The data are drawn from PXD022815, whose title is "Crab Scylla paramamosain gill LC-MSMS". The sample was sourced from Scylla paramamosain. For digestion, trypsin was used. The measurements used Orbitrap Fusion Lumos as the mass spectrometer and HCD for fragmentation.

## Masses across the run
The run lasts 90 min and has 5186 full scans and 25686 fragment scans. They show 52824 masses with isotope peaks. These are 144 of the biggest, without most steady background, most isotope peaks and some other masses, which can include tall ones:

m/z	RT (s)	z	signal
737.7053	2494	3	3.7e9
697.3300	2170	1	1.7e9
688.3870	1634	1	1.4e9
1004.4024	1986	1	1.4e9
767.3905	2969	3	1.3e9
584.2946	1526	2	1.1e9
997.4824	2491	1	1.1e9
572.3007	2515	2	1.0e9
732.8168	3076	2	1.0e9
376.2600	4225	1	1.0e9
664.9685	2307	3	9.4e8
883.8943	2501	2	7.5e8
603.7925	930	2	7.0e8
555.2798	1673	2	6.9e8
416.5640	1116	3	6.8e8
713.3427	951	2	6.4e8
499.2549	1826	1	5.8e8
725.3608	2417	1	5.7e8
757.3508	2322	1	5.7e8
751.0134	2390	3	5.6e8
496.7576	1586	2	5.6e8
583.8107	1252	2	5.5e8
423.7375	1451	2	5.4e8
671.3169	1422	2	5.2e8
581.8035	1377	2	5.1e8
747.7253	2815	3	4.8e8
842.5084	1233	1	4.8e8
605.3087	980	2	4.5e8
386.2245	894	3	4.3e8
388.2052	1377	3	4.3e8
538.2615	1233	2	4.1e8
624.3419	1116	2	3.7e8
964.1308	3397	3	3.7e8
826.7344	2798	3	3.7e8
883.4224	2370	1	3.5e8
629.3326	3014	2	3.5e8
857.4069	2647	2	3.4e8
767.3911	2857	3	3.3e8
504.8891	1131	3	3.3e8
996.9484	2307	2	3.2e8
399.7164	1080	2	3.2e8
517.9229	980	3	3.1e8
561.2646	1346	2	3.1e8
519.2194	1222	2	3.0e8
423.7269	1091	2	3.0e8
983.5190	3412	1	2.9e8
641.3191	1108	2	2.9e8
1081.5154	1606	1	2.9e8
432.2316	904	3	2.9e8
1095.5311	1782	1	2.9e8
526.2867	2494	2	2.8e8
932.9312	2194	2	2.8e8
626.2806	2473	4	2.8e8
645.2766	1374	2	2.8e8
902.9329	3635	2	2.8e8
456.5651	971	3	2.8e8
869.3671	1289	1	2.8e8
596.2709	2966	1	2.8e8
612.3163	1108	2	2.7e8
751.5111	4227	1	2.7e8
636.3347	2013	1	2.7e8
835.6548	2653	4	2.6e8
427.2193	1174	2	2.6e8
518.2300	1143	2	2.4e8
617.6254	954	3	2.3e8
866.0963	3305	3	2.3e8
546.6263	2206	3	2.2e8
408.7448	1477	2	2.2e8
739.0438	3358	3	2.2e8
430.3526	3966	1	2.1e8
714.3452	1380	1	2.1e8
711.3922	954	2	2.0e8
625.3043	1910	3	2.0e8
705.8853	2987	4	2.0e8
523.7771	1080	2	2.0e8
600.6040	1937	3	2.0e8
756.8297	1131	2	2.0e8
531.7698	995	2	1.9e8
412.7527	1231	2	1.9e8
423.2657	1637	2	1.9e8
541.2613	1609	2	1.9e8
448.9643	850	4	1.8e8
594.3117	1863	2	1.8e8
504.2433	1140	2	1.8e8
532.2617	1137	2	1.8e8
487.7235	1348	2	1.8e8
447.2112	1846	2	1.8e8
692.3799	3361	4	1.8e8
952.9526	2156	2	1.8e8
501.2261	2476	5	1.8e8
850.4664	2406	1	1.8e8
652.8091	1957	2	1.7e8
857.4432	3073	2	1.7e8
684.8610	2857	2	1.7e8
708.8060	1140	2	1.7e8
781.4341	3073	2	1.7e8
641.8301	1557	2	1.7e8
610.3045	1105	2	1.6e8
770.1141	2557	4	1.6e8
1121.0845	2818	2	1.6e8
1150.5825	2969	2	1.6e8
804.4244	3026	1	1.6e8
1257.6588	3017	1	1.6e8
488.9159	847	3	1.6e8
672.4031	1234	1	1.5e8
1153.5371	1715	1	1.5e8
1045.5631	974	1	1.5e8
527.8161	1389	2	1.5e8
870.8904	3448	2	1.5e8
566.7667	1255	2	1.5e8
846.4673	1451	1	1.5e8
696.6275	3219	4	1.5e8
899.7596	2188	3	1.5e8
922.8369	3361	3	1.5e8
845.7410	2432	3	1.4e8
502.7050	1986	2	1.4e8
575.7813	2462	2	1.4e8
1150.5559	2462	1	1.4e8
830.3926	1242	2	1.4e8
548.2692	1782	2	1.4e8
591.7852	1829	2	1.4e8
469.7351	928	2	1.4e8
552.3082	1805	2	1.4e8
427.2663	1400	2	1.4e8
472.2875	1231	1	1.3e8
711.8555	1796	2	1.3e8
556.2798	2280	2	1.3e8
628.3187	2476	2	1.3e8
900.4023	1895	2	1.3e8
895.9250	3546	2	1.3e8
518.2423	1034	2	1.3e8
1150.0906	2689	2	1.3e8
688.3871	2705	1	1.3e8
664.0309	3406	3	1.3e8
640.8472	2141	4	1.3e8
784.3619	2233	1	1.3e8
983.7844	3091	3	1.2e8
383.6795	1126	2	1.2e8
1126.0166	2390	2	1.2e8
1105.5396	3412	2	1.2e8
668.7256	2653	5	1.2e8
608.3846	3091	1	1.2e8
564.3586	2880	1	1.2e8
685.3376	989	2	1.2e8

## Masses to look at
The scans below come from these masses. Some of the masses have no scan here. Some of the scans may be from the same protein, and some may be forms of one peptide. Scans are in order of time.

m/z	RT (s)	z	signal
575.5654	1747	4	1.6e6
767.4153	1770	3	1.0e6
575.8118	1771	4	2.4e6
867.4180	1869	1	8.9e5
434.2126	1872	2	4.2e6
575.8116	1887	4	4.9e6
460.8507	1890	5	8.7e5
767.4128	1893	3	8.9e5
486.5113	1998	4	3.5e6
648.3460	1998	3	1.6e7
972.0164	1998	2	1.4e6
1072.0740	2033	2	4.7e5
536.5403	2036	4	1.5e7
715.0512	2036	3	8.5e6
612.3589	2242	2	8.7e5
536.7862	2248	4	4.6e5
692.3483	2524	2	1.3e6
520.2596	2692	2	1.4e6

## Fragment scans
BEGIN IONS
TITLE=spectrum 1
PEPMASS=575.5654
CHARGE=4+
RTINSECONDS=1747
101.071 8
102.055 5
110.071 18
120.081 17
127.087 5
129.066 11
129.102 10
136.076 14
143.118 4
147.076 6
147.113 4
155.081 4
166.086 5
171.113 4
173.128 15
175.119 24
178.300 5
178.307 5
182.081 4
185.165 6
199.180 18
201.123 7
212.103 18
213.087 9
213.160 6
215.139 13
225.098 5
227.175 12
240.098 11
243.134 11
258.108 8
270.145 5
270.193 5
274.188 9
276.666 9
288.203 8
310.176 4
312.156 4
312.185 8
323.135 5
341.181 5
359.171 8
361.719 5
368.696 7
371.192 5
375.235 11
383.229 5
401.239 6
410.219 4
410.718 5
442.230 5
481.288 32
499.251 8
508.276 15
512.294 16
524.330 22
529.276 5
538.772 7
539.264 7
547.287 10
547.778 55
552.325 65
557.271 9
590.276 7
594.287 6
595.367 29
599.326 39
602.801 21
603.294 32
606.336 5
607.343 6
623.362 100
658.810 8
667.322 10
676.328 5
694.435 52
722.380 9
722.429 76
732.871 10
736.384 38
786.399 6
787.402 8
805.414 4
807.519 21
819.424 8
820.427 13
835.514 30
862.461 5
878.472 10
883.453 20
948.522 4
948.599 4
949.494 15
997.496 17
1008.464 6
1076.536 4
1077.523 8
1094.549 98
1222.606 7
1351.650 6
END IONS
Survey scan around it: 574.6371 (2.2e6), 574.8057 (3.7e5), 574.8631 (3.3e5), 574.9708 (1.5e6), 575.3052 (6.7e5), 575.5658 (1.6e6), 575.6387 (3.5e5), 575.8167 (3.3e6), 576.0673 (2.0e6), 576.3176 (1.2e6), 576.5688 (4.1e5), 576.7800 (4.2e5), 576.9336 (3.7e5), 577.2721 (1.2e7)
Call: RIPNAAVLLEQPNFHSHTVR
Reliability: high, 99%
Runners-up: none
Fragment ions: 623.36 b6; 1094.55 y9; 722.43 b7; 552.33 b5; 547.78 y9 2+; 694.44 a7; 599.33 y5; 736.38 y6; 603.29 y10-NH3 2+; 481.29 b4; 835.51 b8; 595.37 a6; 175.12 y1; 524.33 a5; 807.52 a8; 602.80 y10-H2O 2+; 883.45 y7; 110.07 imm H; 212.10 int(PN); 199.18 int(LL-CO); 120.08 imm F; 997.50 y8; 512.29 y4; 173.13 int(TV-CO); 215.14 int(LE-CO); 227.18 int(LL); 243.13 int(LE); 240.10 int(EQ-H2O); 375.24 y3; 732.87 y12 2+; 667.32 y11-H2O 2+; 274.19 y2; 276.67 b5 2+; 1077.52 y9-NH3; 499.25 y8 2+; 258.11 int(EQ); 312.19 b6 2+; 101.07 imm Q; 359.17 int(PNF); 201.12 int(TV); 1222.61 y10; 368.70 y6 2+; 539.26 y9-NH3 2+; 538.77 y9-H2O 2+; 185.17 int(VL-CO); 213.16 int(VL); 1351.65 y11; 361.72 b7 2+; 442.23 y7 2+; 102.06 imm E; 127.09 b2-NH3 2+; 371.19 int(LEQ); 270.19 b2; 676.33 y11 2+; 225.10 int(HS); 606.34 b6-NH3; 171.11 int(AV); 948.60 b9; 143.12 int(AV-CO); 1076.54 y9-H2O
Another precursor seems to contribute: KSSEASITVPDVPTYK/3 at m/z 574.64, with 147.11 y1; 310.18 y2; 508.28 y4; 590.28 b6; 607.34 y5; 819.42 y7

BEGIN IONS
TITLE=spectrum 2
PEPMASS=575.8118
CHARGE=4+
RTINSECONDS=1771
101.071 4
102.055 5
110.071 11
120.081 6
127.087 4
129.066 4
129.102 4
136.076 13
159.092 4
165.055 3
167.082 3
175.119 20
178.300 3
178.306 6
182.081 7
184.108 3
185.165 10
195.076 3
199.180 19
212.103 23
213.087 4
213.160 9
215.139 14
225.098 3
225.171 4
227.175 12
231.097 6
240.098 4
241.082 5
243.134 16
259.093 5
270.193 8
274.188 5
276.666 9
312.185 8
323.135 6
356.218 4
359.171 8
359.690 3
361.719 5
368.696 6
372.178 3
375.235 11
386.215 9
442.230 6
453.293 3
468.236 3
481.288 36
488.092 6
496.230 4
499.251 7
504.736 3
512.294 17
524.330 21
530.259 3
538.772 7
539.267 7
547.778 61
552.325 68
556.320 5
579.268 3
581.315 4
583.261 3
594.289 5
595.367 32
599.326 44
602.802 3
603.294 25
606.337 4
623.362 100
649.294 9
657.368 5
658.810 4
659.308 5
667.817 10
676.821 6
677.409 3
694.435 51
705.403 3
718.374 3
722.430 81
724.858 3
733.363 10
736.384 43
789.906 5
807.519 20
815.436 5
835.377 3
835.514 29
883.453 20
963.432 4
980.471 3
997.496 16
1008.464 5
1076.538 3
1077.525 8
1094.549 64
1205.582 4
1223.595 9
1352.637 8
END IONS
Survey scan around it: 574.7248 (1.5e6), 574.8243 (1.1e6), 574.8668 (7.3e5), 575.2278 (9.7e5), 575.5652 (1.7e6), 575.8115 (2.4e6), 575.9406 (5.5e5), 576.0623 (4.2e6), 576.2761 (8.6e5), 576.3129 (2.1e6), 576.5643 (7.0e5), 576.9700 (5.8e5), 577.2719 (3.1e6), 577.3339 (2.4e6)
Compared with scan 1, this peptide measures about 0.99 Da heavier. Recurring here: scan 1's y6, y6 2+, y7, y7 2+, y8, y8 2+, y9 and y9 2+. Moved by the same mass, divided by the ion's charge: that scan's y10 to 1223.60, y11 to 1352.64, y11 2+ to 676.82, y12 2+ to 733.36.
Call: RIPNAAVLLEQ[+0.9840]PNFHSHTVR
Reliability: high, 99%
Runners-up: none
Fragment ions: 623.36 b6; 722.43 b7; 552.33 b5; 1094.55 y9; 547.78 y9 2+; 694.44 a7; 599.33 y5; 736.38 y6; 481.29 b4; 595.37 a6; 835.51 b8; 603.29 y10-H2O 2+; 212.10 int(PN); 524.33 a5; 807.52 a8; 883.45 y7; 175.12 y1; 199.18 int(LL-CO); 512.29 y4; 243.13 int(LE); 997.50 y8; 215.14 int(LE-CO); 227.18 int(LL); 375.24 y3; 110.07 imm H; 733.36 y12 2+; 185.17 int(VL-CO); 667.82 y11-H2O 2+; 213.16 int(VL); 1223.60 y10; 276.67 b5 2+; 1352.64 y11; 359.17 int(PNF); 270.19 b2; 312.19 b6 2+; 1077.53 y9-NH3; 538.77 y9-H2O 2+; 539.27 y9-NH3 2+; 499.25 y8 2+; 368.70 y6 2+; 676.82 y11 2+; 120.08 imm F; 442.23 y7 2+; 231.10 int(EQ[+0.9840]-CO); 259.09 int(EQ[+0.9840]); 274.19 y2; 789.91 y13 2+; 102.06 imm E; 241.08 int(EQ[+0.9840]-H2O); 361.72 b7 2+; 581.32 y5-H2O; 127.09 b2-NH3 2+; 606.34 b6-NH3; 1205.58 y10-H2O; 356.22 int(LLE); 496.23 int(PNFH); 718.37 y6-H2O; 980.47 y8-NH3; 1076.54 y9-H2O; 184.11 int(PN-CO); 225.10 int(HS); 705.40 b7-NH3; 453.29 a4; 359.69 y6-H2O 2+; 372.18 int(LEQ[+0.9840]); 583.26 int(PNFHS)

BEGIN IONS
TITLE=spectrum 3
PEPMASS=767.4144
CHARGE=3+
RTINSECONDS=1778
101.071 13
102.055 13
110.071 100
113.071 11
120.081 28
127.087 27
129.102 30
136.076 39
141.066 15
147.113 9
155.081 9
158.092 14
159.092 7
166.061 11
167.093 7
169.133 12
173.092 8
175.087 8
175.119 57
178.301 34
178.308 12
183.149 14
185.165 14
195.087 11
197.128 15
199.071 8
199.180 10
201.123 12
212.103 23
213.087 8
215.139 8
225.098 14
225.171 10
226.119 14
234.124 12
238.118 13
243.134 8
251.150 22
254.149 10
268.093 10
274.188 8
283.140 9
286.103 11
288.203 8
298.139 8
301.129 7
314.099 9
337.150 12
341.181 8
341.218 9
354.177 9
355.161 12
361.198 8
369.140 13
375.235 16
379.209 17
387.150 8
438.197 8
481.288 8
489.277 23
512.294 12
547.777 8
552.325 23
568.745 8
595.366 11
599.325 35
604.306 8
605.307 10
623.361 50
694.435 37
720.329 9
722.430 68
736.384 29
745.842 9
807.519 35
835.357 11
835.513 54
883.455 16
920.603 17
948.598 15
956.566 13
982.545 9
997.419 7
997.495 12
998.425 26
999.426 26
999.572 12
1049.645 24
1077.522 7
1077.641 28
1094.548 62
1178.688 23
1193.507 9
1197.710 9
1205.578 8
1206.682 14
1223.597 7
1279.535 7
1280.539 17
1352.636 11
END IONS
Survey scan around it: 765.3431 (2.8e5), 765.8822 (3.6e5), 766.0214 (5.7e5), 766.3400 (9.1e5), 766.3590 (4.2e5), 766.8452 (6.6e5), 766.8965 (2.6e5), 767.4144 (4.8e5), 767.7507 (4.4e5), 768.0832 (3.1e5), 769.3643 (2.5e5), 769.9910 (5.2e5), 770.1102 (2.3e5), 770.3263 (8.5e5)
Same neutral mass as scan 2, in a different charge state and at about the same time. Recurring here: scan 2's y5, y6, y7, y8, y9, y9 2+, y10 and y11.
Call: RIPNAAVLLEQ[+0.9840]PNFHSHTVR
Reliability: high, 99%
Runners-up: none
Fragment ions: 110.07 imm H; 722.43 b7; 1094.55 y9; 175.12 y1; 835.51 b8; 623.36 b6; 694.44 a7; 599.33 y5; 807.52 a8; 736.38 y6; 1077.64 b10; 120.08 imm F; 127.09 b2-NH3 2+; 1049.65 a10; 212.10 int(PN); 552.33 b5; 1178.69 a11; 920.60 a9; 883.46 y7; 375.24 y3; 948.60 b9; 1206.68 b11; 158.09 y1-NH3; 225.10 int(HS); 102.06 imm E; 997.50 y8; 201.12 int(TV); 512.29 y4; 1352.64 y11; 595.37 a6; 283.14 int(PNA); 354.18 int(PNAA); 215.14 int(LE-CO); 547.78 y9 2+; 1205.58 y10-H2O; 274.19 y2; 243.13 int(LE); 481.29 b4; 1223.60 y10; 1077.52 y9-NH3

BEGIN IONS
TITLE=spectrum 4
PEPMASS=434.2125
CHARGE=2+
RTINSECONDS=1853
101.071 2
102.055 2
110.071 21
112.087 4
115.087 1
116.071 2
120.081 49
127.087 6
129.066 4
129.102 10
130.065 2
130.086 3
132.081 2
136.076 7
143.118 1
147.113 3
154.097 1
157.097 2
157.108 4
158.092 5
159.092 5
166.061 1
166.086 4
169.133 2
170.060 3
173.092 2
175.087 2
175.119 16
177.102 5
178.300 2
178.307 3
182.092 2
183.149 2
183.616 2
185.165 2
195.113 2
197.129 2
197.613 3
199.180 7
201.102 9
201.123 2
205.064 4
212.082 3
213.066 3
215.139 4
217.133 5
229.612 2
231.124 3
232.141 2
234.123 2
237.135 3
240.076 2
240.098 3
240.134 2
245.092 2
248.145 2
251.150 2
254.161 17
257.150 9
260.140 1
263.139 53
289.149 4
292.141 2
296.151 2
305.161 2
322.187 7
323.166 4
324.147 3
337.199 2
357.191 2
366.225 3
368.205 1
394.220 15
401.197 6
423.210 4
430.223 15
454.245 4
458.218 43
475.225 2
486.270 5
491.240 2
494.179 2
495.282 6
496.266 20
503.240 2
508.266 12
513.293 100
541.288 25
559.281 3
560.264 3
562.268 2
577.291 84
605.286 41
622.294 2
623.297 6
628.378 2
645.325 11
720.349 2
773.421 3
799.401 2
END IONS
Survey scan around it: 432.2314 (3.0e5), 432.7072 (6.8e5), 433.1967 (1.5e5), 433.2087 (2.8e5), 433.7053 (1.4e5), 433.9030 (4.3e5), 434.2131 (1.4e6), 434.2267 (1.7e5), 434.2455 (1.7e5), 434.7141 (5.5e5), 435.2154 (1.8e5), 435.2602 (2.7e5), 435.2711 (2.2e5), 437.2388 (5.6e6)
Call: RPM[+15.9949]GFPF
Reliability: fairly high, 95%
Runners-up: none
Fragment ions: 577.29 a5; 263.14 y2; 120.08 imm F; 458.22 b4; 605.29 b5; 541.29 b5-CH4SO; 254.16 b2; 394.22 b4-CH4SO; 430.22 a4; 401.20 b3; 112.09 imm R-NH3; 166.09 y1; 237.14 b2-NH3; 229.61 b4 2+; 337.20 b3-CH4SO

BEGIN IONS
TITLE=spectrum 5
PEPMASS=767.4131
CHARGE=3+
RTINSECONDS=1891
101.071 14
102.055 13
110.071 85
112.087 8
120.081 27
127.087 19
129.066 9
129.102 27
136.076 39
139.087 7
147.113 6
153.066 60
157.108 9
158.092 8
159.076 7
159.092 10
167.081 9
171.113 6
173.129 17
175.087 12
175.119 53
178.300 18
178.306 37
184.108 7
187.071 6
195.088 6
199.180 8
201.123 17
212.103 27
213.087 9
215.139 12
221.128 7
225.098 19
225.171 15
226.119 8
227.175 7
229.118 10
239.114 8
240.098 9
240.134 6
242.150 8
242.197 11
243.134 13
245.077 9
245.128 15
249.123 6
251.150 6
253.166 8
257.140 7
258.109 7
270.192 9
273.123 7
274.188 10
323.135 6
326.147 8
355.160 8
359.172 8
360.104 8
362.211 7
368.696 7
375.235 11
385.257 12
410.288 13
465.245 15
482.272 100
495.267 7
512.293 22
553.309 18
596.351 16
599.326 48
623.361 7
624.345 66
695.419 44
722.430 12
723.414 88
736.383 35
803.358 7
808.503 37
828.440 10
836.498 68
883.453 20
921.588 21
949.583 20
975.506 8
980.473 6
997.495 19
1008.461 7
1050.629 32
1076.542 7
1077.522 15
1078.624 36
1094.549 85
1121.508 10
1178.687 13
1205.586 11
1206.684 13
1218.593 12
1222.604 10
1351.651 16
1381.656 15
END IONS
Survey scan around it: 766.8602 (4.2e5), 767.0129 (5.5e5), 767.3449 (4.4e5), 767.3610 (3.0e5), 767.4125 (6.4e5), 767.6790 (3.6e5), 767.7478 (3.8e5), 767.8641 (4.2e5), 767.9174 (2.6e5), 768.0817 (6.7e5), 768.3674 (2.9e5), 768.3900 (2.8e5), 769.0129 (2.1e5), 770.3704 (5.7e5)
Same neutral mass as scan 2, at another charge, but 2 min later. A modification may sit on another residue here, which would move the fragments between the two sites. Shared peaks include that scan's y3, y4, y5, y6, y6 2+, y7, y8 and y9.
Call: RIPN[+0.9840]AAVLLEQPNFHSHTVR
Reliability: high, 98%
Runners-up: none
Fragment ions: 482.27 b4; 723.41 b7; 110.07 imm H; 1094.55 y9; 836.50 b8; 624.35 b6; 175.12 y1; 599.33 y5; 695.42 a7; 808.50 a8; 1078.62 b10; 736.38 y6; 1050.63 a10; 212.10 int(PN); 120.08 imm F; 512.29 y4; 921.59 a9; 883.45 y7; 949.58 b9; 127.09 b2-NH3 2+; 225.10 int(HS); 997.50 y8; 553.31 b5; 173.13 int(TV-CO); 201.12 int(TV); 1351.65 y11; 596.35 a6; 465.25 b4-NH3; 1077.52 y9-NH3; 101.07 imm Q; 1178.69 a11; 102.06 imm E; 243.13 int(LE); 1206.68 b11; 215.14 int(LE-CO); 242.20 a2; 1205.59 y10-NH3; 375.24 y3; 274.19 y2; 1222.60 y10; 213.09 int(PN[+0.9840]); 157.11 y1-H2O; 270.19 b2; 240.10 int(EQ-H2O); 226.12 int(QP); 326.15 int(SHT); 242.15 int(AAV); 253.17 b2-NH3; 359.17 int(PNF); 199.18 int(LL-CO); 239.11 int(HT); 112.09 imm R-NH3; 355.16 int(EQP); 158.09 y1-NH3; 159.08 int(N[+0.9840]A-CO); 1076.54 y9-H2O; 368.70 y6 2+; 362.21 b7 2+; 184.11 int(PN-CO); 495.27 y4-NH3; 258.11 int(EQ); 227.18 int(LL); 980.47 y8-NH3; 171.11 int(AV); 187.07 int(N[+0.9840]A)

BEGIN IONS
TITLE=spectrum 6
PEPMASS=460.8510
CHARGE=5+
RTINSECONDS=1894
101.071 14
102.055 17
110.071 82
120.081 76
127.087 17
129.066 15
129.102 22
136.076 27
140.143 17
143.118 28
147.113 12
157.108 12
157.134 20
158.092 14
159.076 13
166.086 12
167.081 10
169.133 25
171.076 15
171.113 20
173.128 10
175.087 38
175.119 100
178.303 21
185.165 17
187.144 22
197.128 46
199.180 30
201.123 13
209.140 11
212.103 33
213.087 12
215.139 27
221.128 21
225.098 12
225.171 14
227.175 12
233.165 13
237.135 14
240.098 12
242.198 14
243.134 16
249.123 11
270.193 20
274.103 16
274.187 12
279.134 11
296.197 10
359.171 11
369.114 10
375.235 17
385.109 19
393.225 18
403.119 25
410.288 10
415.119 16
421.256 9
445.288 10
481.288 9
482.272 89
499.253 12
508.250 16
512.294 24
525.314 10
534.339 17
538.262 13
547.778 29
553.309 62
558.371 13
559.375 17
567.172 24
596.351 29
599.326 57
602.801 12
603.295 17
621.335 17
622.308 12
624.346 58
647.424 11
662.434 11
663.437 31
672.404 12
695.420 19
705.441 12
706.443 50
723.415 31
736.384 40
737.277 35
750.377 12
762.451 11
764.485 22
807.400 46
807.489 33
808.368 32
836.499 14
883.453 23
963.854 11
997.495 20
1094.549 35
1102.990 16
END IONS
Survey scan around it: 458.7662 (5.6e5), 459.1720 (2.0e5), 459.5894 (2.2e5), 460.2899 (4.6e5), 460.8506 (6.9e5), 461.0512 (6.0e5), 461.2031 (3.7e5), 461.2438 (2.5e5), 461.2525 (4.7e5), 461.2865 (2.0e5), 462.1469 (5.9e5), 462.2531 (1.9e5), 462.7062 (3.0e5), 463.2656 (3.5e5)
The same neutral mass as scan 2, at another charge, but 2 min later. A modification may sit on another residue here, which would move the fragments between the two sites. Shared peaks include that scan's y4, y5, y6, y7, y8, y8 2+, y9 and y9 2+.
Call: RIPN[+0.9840]AAVLLEQPNFHSHTVR
Reliability: high, 98%
Runners-up: none
Fragment ions: 175.12 y1; 482.27 b4; 110.07 imm H; 120.08 imm F; 553.31 b5; 624.35 b6; 599.33 y5; 736.38 y6; 1094.55 y9; 723.42 b7; 596.35 a6; 547.78 y9 2+; 512.29 y4; 883.45 y7; 997.50 y8; 270.19 b2; 695.42 a7; 102.06 imm E; 375.24 y3; 603.30 y10-NH3 2+; 127.09 b2-NH3 2+; 242.20 a2; 158.09 y1-NH3; 836.50 b8; 101.07 imm Q; 602.80 y10-H2O 2+; 499.25 y8 2+; 274.19 y2; 157.11 y1-H2O; 359.17 int(PNF); 525.31 a5

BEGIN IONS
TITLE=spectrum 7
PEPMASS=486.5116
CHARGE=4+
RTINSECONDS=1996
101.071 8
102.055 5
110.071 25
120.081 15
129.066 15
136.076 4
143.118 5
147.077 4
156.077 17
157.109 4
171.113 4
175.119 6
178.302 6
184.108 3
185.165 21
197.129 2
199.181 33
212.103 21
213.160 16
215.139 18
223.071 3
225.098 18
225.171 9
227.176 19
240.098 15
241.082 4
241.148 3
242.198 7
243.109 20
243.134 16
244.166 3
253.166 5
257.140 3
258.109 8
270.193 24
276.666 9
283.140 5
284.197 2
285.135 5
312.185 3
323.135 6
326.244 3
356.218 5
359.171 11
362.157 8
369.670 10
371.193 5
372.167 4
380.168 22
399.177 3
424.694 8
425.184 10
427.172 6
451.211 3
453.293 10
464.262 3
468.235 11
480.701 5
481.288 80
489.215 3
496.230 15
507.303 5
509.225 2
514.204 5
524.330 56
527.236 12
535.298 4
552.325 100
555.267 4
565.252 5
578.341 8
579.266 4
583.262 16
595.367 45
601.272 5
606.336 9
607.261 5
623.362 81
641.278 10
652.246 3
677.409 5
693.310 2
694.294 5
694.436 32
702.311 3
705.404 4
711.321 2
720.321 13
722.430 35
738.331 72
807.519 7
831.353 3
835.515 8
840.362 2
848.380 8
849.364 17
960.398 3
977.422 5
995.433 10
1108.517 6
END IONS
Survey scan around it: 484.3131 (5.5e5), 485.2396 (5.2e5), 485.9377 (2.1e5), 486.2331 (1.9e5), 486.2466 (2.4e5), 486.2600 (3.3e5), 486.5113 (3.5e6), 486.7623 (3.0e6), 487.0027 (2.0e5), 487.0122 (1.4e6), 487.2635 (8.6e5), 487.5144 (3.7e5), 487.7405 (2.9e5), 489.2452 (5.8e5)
Relative to scan 1, this peptide measures about 356.22 Da lighter. The peaks in common include that scan's b2, b4, b5, b5 2+, b6, b6 2+, b7 and b8. Shifted by that mass: that scan's y4 to 156.08 (y1 here), y5 to 243.11 (y2 here), y6 to 380.17 (y3 here), y7 to 527.24 (y4 here), y8 to 641.28 (y5 here).
Call: RIPNAAVLLEQPNFHSH
Reliability: high, 99%
Runners-up: none
Fragment ions: 552.33 b5; 623.36 b6; 481.29 b4; 738.33 y6; 524.33 a5; 595.37 a6; 722.43 b7; 199.18 int(LL-CO); 694.44 a7; 110.07 imm H; 270.19 b2; 380.17 y3; 212.10 int(PN); 185.17 int(VL-CO); 243.11 y2; 227.18 int(LL); 225.10 y2-H2O; 215.14 int(LE-CO); 849.36 y7-NH3; 156.08 y1; 213.16 int(VL); 583.26 int(PNFHS); 243.13 int(LE); 240.10 int(EQ-H2O); 120.08 imm F; 496.23 int(PNFH); 720.32 y6-H2O; 527.24 y4; 359.17 int(PNF); 425.18 y7-NH3 2+; 369.67 y6 2+; 995.43 y8; 453.29 a4; 641.28 y5; 606.34 b6-NH3; 276.67 b5 2+; 362.16 y3-H2O; 835.52 b8; 424.69 y7-H2O 2+; 101.07 imm Q; 258.11 int(EQ); 848.38 y7-H2O; 807.52 a8; 242.20 a2; 175.12 b3-H2O 2+; 1108.52 y9; 977.42 y8-H2O; 371.19 int(LEQ); 143.12 int(AV-CO); 283.14 int(PNA); 102.06 imm E; 285.14 int(FH); 253.17 b2-NH3; 356.22 int(LLE); 372.17 int(FHS); 171.11 int(AV); 535.30 b5-NH3; 705.40 b7-NH3; 241.15 b4 2+; 464.26 b4-NH3; 257.14 int(FH-CO); 489.22 y8-H2O 2+; 399.18 int(NFH); 184.11 int(PN-CO); 312.19 b6 2+; 326.24 int(VLL); 284.20 int(AVL); 509.23 y4-H2O

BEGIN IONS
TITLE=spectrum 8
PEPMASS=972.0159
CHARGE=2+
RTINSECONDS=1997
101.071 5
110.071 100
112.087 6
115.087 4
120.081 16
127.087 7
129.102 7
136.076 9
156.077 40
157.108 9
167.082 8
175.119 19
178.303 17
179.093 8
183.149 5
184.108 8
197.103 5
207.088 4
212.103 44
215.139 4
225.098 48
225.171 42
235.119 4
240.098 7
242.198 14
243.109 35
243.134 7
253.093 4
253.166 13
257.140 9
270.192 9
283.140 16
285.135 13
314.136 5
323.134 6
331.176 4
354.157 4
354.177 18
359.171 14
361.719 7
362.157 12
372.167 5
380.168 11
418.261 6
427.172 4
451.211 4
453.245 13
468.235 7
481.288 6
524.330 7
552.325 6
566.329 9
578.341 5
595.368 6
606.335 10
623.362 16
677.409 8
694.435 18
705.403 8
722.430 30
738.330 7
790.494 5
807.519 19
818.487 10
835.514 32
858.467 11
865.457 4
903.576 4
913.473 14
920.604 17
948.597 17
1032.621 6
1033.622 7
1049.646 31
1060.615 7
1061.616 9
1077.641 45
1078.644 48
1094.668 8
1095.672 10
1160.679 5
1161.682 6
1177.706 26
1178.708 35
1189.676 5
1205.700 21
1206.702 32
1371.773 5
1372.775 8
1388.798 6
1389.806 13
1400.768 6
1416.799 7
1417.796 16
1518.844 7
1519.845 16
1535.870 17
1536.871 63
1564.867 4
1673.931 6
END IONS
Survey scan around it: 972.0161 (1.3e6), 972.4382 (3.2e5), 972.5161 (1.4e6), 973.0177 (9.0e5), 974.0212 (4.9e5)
Same neutral mass as scan 7, at another charge and at about the same time. The peaks in common include that scan's b5, b6, b7, b8, y1, y2, y3 and y6.
Call: RIPNAAVLLEQPNFHSH
Reliability: high, 99%
Runners-up: none
Fragment ions: 110.07 imm H; 1078.64 b10 isotope; 225.10 y2-H2O; 1077.64 b10; 156.08 y1; 1178.71 a11 isotope; 243.11 y2; 835.51 b8; 1049.65 a10; 722.43 b7; 1177.71 a11; 1205.70 b11; 807.52 a8; 694.44 a7; 354.18 int(PNAA); 948.60 b9; 920.60 a9; 283.14 int(PNA); 623.36 b6; 120.08 imm F; 242.20 a2; 359.17 int(PNF); 453.25 int(PNAAV); 253.17 b2-NH3; 362.16 y3-H2O; 380.17 y3; 818.49 b8-NH3; 606.34 b6-NH3; 270.19 b2; 566.33 int(PNAAVL); 705.40 b7-NH3; 1416.80 b13; 1060.62 b10-NH3; 524.33 a5; 738.33 y6; 595.37 a6; 481.29 b4; 112.09 imm R-NH3; 552.33 b5; 1388.80 a13; 418.26 b8 2+; 372.17 int(FHS); 101.07 imm Q; 354.16 int(FHS-H2O)

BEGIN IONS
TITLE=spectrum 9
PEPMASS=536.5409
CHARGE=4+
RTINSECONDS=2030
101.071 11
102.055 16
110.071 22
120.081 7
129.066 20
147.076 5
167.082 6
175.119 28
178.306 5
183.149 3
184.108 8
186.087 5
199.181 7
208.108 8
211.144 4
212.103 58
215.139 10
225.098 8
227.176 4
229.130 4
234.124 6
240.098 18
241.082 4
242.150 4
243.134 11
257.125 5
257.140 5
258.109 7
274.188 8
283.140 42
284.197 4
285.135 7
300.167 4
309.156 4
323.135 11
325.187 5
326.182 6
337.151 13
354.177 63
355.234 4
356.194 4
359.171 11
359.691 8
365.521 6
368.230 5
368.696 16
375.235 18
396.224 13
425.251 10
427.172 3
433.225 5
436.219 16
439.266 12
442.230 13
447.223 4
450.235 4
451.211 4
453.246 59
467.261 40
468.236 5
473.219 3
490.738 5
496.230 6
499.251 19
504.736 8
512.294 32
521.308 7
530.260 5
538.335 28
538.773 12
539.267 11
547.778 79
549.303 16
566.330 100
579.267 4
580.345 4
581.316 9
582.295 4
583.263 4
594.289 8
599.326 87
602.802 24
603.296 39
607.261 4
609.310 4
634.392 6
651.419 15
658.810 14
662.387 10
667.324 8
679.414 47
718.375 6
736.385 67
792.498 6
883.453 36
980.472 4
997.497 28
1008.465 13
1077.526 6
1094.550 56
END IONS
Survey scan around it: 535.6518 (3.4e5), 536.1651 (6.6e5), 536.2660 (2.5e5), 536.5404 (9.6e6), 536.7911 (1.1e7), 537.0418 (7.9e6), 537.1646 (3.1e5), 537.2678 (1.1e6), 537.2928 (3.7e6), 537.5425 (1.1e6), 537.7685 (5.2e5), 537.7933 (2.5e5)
Against scan 1, this peptide measures about 156.10 Da lighter. Recurring here: scan 1's y6, y6 2+, y7, y7 2+, y8, y8 2+, y9 and y9 2+. Shifted by that mass: that scan's b4 to 325.19 (b3 here), b5 to 396.22 (b4 here), b6 to 467.26 (b5 here), b7 to 566.33 (b6 here), b8 to 679.41 (b7 here).
Call: IPNAAVLLEQPNFHSHTVR
Reliability: high, 99%
Runners-up: none
Fragment ions: 566.33 b6; 599.33 y5; 547.78 y9 2+; 736.39 y6; 354.18 int(PNAA); 453.25 int(PNAAV); 212.10 int(PN); 1094.55 y9; 679.41 b7; 283.14 int(PNA); 467.26 b5; 603.30 y10-NH3 2+; 883.45 y7; 512.29 y4; 538.34 a6; 175.12 y1; 997.50 y8; 602.80 y10-H2O 2+; 110.07 imm H; 499.25 y8 2+; 240.10 int(EQ-H2O); 375.24 y3; 549.30 b6-NH3; 368.70 y6 2+; 102.06 imm E; 651.42 a7; 396.22 b4; 442.23 y7 2+; 439.27 a5; 538.77 y9-H2O 2+; 101.07 imm Q; 359.17 int(PNF); 243.13 int(LE); 539.27 y9-NH3 2+; 662.39 b7-NH3; 215.14 int(LE-CO); 581.32 y5-H2O; 359.69 y6-H2O 2+; 184.11 int(PN-CO); 667.32 y11-H2O 2+; 274.19 y2; 225.10 int(HS); 199.18 int(LL-CO); 258.11 int(EQ); 120.08 imm F; 285.14 int(FH); 792.50 b8; 718.38 y6-H2O; 496.23 int(PNFH); 1077.53 y9-NH3; 365.52 y9 3+; 325.19 b3; 257.13 int(NAA); 490.74 y8-NH3 2+; 433.23 y7-H2O 2+; 368.23 a4; 186.09 int(NA); 257.14 int(FH-CO); 227.18 int(LL); 980.47 y8-NH3; 355.23 int(AAVL); 242.15 int(AAV); 300.17 y5 2+; 356.19 int(NAAV); 284.20 int(AVL); 450.24 b5-NH3; 211.14 b2; 582.30 y5-NH3; 583.26 int(PNFHS); 183.15 a2

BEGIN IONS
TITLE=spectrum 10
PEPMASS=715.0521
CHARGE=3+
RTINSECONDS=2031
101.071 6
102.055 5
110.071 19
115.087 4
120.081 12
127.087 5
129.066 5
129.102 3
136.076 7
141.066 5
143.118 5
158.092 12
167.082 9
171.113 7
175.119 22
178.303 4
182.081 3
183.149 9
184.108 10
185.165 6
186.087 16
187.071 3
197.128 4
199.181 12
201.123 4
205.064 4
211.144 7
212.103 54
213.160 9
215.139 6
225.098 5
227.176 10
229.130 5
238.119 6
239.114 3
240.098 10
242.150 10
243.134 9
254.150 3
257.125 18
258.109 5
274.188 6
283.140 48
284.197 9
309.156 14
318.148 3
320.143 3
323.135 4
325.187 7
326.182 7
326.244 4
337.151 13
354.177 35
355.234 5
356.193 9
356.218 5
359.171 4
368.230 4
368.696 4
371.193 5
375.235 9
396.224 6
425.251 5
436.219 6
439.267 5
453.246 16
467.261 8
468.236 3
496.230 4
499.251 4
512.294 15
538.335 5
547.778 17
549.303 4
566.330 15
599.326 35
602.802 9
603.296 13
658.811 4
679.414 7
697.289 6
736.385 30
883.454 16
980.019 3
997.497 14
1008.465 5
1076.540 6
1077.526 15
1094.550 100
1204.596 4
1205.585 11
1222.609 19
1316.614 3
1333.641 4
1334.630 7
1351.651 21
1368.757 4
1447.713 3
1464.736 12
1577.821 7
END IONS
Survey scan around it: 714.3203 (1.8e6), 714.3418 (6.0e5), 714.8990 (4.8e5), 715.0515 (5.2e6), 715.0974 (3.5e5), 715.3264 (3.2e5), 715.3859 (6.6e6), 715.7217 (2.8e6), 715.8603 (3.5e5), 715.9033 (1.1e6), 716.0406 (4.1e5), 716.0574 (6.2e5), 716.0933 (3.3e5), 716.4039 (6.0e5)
Same neutral mass as scan 9, at another charge and at about the same time. The peaks in common include that scan's y5, y6, y6 2+, y7, y8, y8 2+, y9 and y9 2+.
Call: IPNAAVLLEQPNFHSHTVR
Reliability: high, 99%
Runners-up: none
Fragment ions: 1094.55 y9; 212.10 int(PN); 283.14 int(PNA); 354.18 int(PNAA); 599.33 y5; 736.39 y6; 175.12 y1; 1351.65 y11; 110.07 imm H; 1222.61 y10; 257.13 int(NAA); 547.78 y9 2+; 883.45 y7; 186.09 int(NA); 453.25 int(PNAAV); 512.29 y4; 566.33 b6; 1077.53 y9-NH3; 997.50 y8; 603.30 y10-NH3 2+; 1464.74 y12; 158.09 y1-NH3; 120.08 imm F; 199.18 int(LL-CO); 1205.59 y10-NH3; 227.18 int(LL); 242.15 int(AAV); 240.10 int(EQ-H2O); 184.11 int(PN-CO); 356.19 int(NAAV); 183.15 a2; 213.16 int(VL); 284.20 int(AVL); 602.80 y10-H2O 2+; 375.24 y3; 243.13 int(LE); 467.26 b5; 1577.82 y13; 171.11 int(AV); 1334.63 y11-NH3; 325.19 b3; 211.14 b2; 679.41 b7; 1076.54 y9-H2O; 101.07 imm Q; 185.17 int(VL-CO); 396.22 b4; 215.14 int(LE-CO); 274.19 y2; 356.22 int(LLE); 538.34 a6; 355.23 int(AAVL); 225.10 int(HS); 258.11 int(EQ); 371.19 int(LEQ); 102.06 imm E; 439.27 a5; 143.12 int(AV-CO); 359.17 int(PNF); 201.12 int(TV); 1333.64 y11-H2O; 549.30 b6-NH3; 368.70 y6 2+; 496.23 int(PNFH); 1204.60 y10-H2O; 326.24 int(VLL); 499.25 y8 2+; 368.23 a4; 1447.71 y12-NH3; 239.11 int(HT)

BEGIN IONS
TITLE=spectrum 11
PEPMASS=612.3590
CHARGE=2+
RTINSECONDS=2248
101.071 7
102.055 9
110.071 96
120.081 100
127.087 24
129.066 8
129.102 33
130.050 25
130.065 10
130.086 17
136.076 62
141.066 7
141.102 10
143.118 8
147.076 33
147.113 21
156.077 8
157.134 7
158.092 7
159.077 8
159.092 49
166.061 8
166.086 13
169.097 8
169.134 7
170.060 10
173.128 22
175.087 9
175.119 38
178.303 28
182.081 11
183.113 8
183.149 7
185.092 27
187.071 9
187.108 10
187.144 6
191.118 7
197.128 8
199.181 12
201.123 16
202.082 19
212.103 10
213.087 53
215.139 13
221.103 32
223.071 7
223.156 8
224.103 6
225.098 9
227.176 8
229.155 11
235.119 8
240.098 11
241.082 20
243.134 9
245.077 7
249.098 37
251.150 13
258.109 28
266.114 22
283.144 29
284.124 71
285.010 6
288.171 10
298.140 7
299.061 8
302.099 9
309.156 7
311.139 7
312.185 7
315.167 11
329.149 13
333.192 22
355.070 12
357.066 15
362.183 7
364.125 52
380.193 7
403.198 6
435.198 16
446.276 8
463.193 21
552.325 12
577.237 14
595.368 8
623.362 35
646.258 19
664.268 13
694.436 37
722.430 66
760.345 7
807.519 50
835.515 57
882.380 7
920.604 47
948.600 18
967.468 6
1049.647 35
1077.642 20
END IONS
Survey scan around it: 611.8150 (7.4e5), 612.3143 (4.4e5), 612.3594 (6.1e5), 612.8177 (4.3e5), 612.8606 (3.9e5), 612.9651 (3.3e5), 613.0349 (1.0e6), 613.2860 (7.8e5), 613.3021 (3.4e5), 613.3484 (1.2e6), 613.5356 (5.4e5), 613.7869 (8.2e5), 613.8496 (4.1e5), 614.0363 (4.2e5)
Compared with scan 8, this peptide measures about 719.31 Da lighter. Shared peaks include scan 8's b5, b6, b7, b8, b9 and b10.
Call: RIPNAAVLLEQ
Reliability: high, 99%
Runners-up: none
Fragment ions: 722.43 b7; 835.52 b8; 807.52 a8; 920.60 a9; 694.44 a7; 1049.65 a10; 623.36 b6; 147.08 y1; 258.11 y2-H2O; 130.05 y1-NH3; 1077.64 b10; 948.60 b9; 552.33 b5; 102.06 imm E; 129.07 y1-H2O; 595.37 a6; 101.07 imm Q; 312.19 b6 2+

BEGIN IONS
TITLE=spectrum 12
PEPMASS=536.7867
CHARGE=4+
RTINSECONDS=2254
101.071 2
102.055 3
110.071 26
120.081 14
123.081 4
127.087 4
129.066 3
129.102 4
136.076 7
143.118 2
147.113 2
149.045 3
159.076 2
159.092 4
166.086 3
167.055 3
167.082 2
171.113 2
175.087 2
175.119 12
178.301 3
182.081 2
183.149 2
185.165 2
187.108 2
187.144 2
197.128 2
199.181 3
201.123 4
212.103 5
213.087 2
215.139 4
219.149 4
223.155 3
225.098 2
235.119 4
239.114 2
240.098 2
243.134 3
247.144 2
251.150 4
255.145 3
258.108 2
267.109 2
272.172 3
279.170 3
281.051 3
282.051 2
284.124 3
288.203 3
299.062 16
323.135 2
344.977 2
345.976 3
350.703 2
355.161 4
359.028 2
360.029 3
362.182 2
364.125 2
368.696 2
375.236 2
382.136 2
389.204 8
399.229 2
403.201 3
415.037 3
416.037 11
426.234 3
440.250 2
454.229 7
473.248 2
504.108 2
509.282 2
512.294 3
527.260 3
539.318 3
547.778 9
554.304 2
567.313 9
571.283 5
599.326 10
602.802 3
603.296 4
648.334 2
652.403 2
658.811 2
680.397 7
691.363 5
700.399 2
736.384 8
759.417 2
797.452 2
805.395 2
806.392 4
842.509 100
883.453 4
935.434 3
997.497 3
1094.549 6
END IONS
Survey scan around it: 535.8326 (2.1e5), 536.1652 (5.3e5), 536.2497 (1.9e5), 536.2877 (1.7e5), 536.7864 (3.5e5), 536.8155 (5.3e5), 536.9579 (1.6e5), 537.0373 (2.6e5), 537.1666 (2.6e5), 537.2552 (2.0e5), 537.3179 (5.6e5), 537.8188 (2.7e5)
Against scan 9, the neutral mass is about 0.98 Da heavier. Recurring here: scan 9's y4, y5, y6, y6 2+, y7, y8, y9 and y9 2+. Shifted by that mass: that scan's b6 to 567.31, b7 to 680.40.
Call: IPN[+0.9840]AAVLLEQPNFHSHTVR
Reliability: fairly high, 90%
Runners-up: none
Fragment ions: 110.07 imm H; 120.08 imm F; 175.12 y1; 599.33 y5; 567.31 b6; 547.78 y9 2+; 736.38 y6; 680.40 b7; 454.23 int(PN[+0.9840]AAV); 1094.55 y9; 883.45 y7; 603.30 y10-NH3 2+; 355.16 int(EQP); 539.32 a6; 512.29 y4; 284.12 int(PN[+0.9840]A); 997.50 y8; 102.06 imm E; 602.80 y10-H2O 2+; 183.15 a2; 368.70 y6 2+; 652.40 a7; 101.07 imm Q; 375.24 y3; 258.11 int(N[+0.9840]AA)

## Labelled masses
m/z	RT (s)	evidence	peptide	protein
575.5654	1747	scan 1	RIPNAAVLLEQPNFHSHTVR	Tyrosinase copper-binding domain-containing protein (A0AAW0UDF1)
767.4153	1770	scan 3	RIPNAAVLLEQ[+0.9840]PNFHSHTVR	Tyrosinase copper-binding domain-containing protein (A0AAW0UDF1)
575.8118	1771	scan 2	RIPNAAVLLEQ[+0.9840]PNFHSHTVR	Tyrosinase copper-binding domain-containing protein (A0AAW0UDF1)
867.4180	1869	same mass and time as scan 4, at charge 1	RPM[+15.9949]GFPF	Tyrosinase copper-binding domain-containing protein (A0AAW0UDF1)
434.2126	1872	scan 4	RPM[+15.9949]GFPF	Tyrosinase copper-binding domain-containing protein (A0AAW0UDF1)
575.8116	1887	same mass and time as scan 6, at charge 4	RIPN[+0.9840]AAVLLEQPNFHSHTVR	Tyrosinase copper-binding domain-containing protein (A0AAW0UDF1)
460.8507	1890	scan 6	RIPN[+0.9840]AAVLLEQPNFHSHTVR	Tyrosinase copper-binding domain-containing protein (A0AAW0UDF1)
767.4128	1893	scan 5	RIPN[+0.9840]AAVLLEQPNFHSHTVR	Tyrosinase copper-binding domain-containing protein (A0AAW0UDF1)
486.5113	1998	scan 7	RIPNAAVLLEQPNFHSH	Tyrosinase copper-binding domain-containing protein (A0AAW0UDF1)
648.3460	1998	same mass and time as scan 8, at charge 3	RIPNAAVLLEQPNFHSH	Tyrosinase copper-binding domain-containing protein (A0AAW0UDF1)
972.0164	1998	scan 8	RIPNAAVLLEQPNFHSH	Tyrosinase copper-binding domain-containing protein (A0AAW0UDF1)
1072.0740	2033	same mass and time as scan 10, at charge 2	IPNAAVLLEQPNFHSHTVR	Tyrosinase copper-binding domain-containing protein (A0AAW0UDF1)
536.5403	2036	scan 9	IPNAAVLLEQPNFHSHTVR	Tyrosinase copper-binding domain-containing protein (A0AAW0UDF1)
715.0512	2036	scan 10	IPNAAVLLEQPNFHSHTVR	Tyrosinase copper-binding domain-containing protein (A0AAW0UDF1)
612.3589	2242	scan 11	RIPNAAVLLEQ	Tyrosinase copper-binding domain-containing protein (A0AAW0UDF1)
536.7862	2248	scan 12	IPN[+0.9840]AAVLLEQPNFHSHTVR	Tyrosinase copper-binding domain-containing protein (A0AAW0UDF1)
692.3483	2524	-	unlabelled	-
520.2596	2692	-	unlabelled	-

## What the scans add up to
- Scans 1, 2, 3, 4, 5, 6, 7, 8, 9, 10, 11 and 12: 5 peptides of Tyrosinase copper-binding domain-containing protein (O3P69_004988, A0AAW0UDF1). These scans cover residues 629-635 and 638-657 of its 834 residues.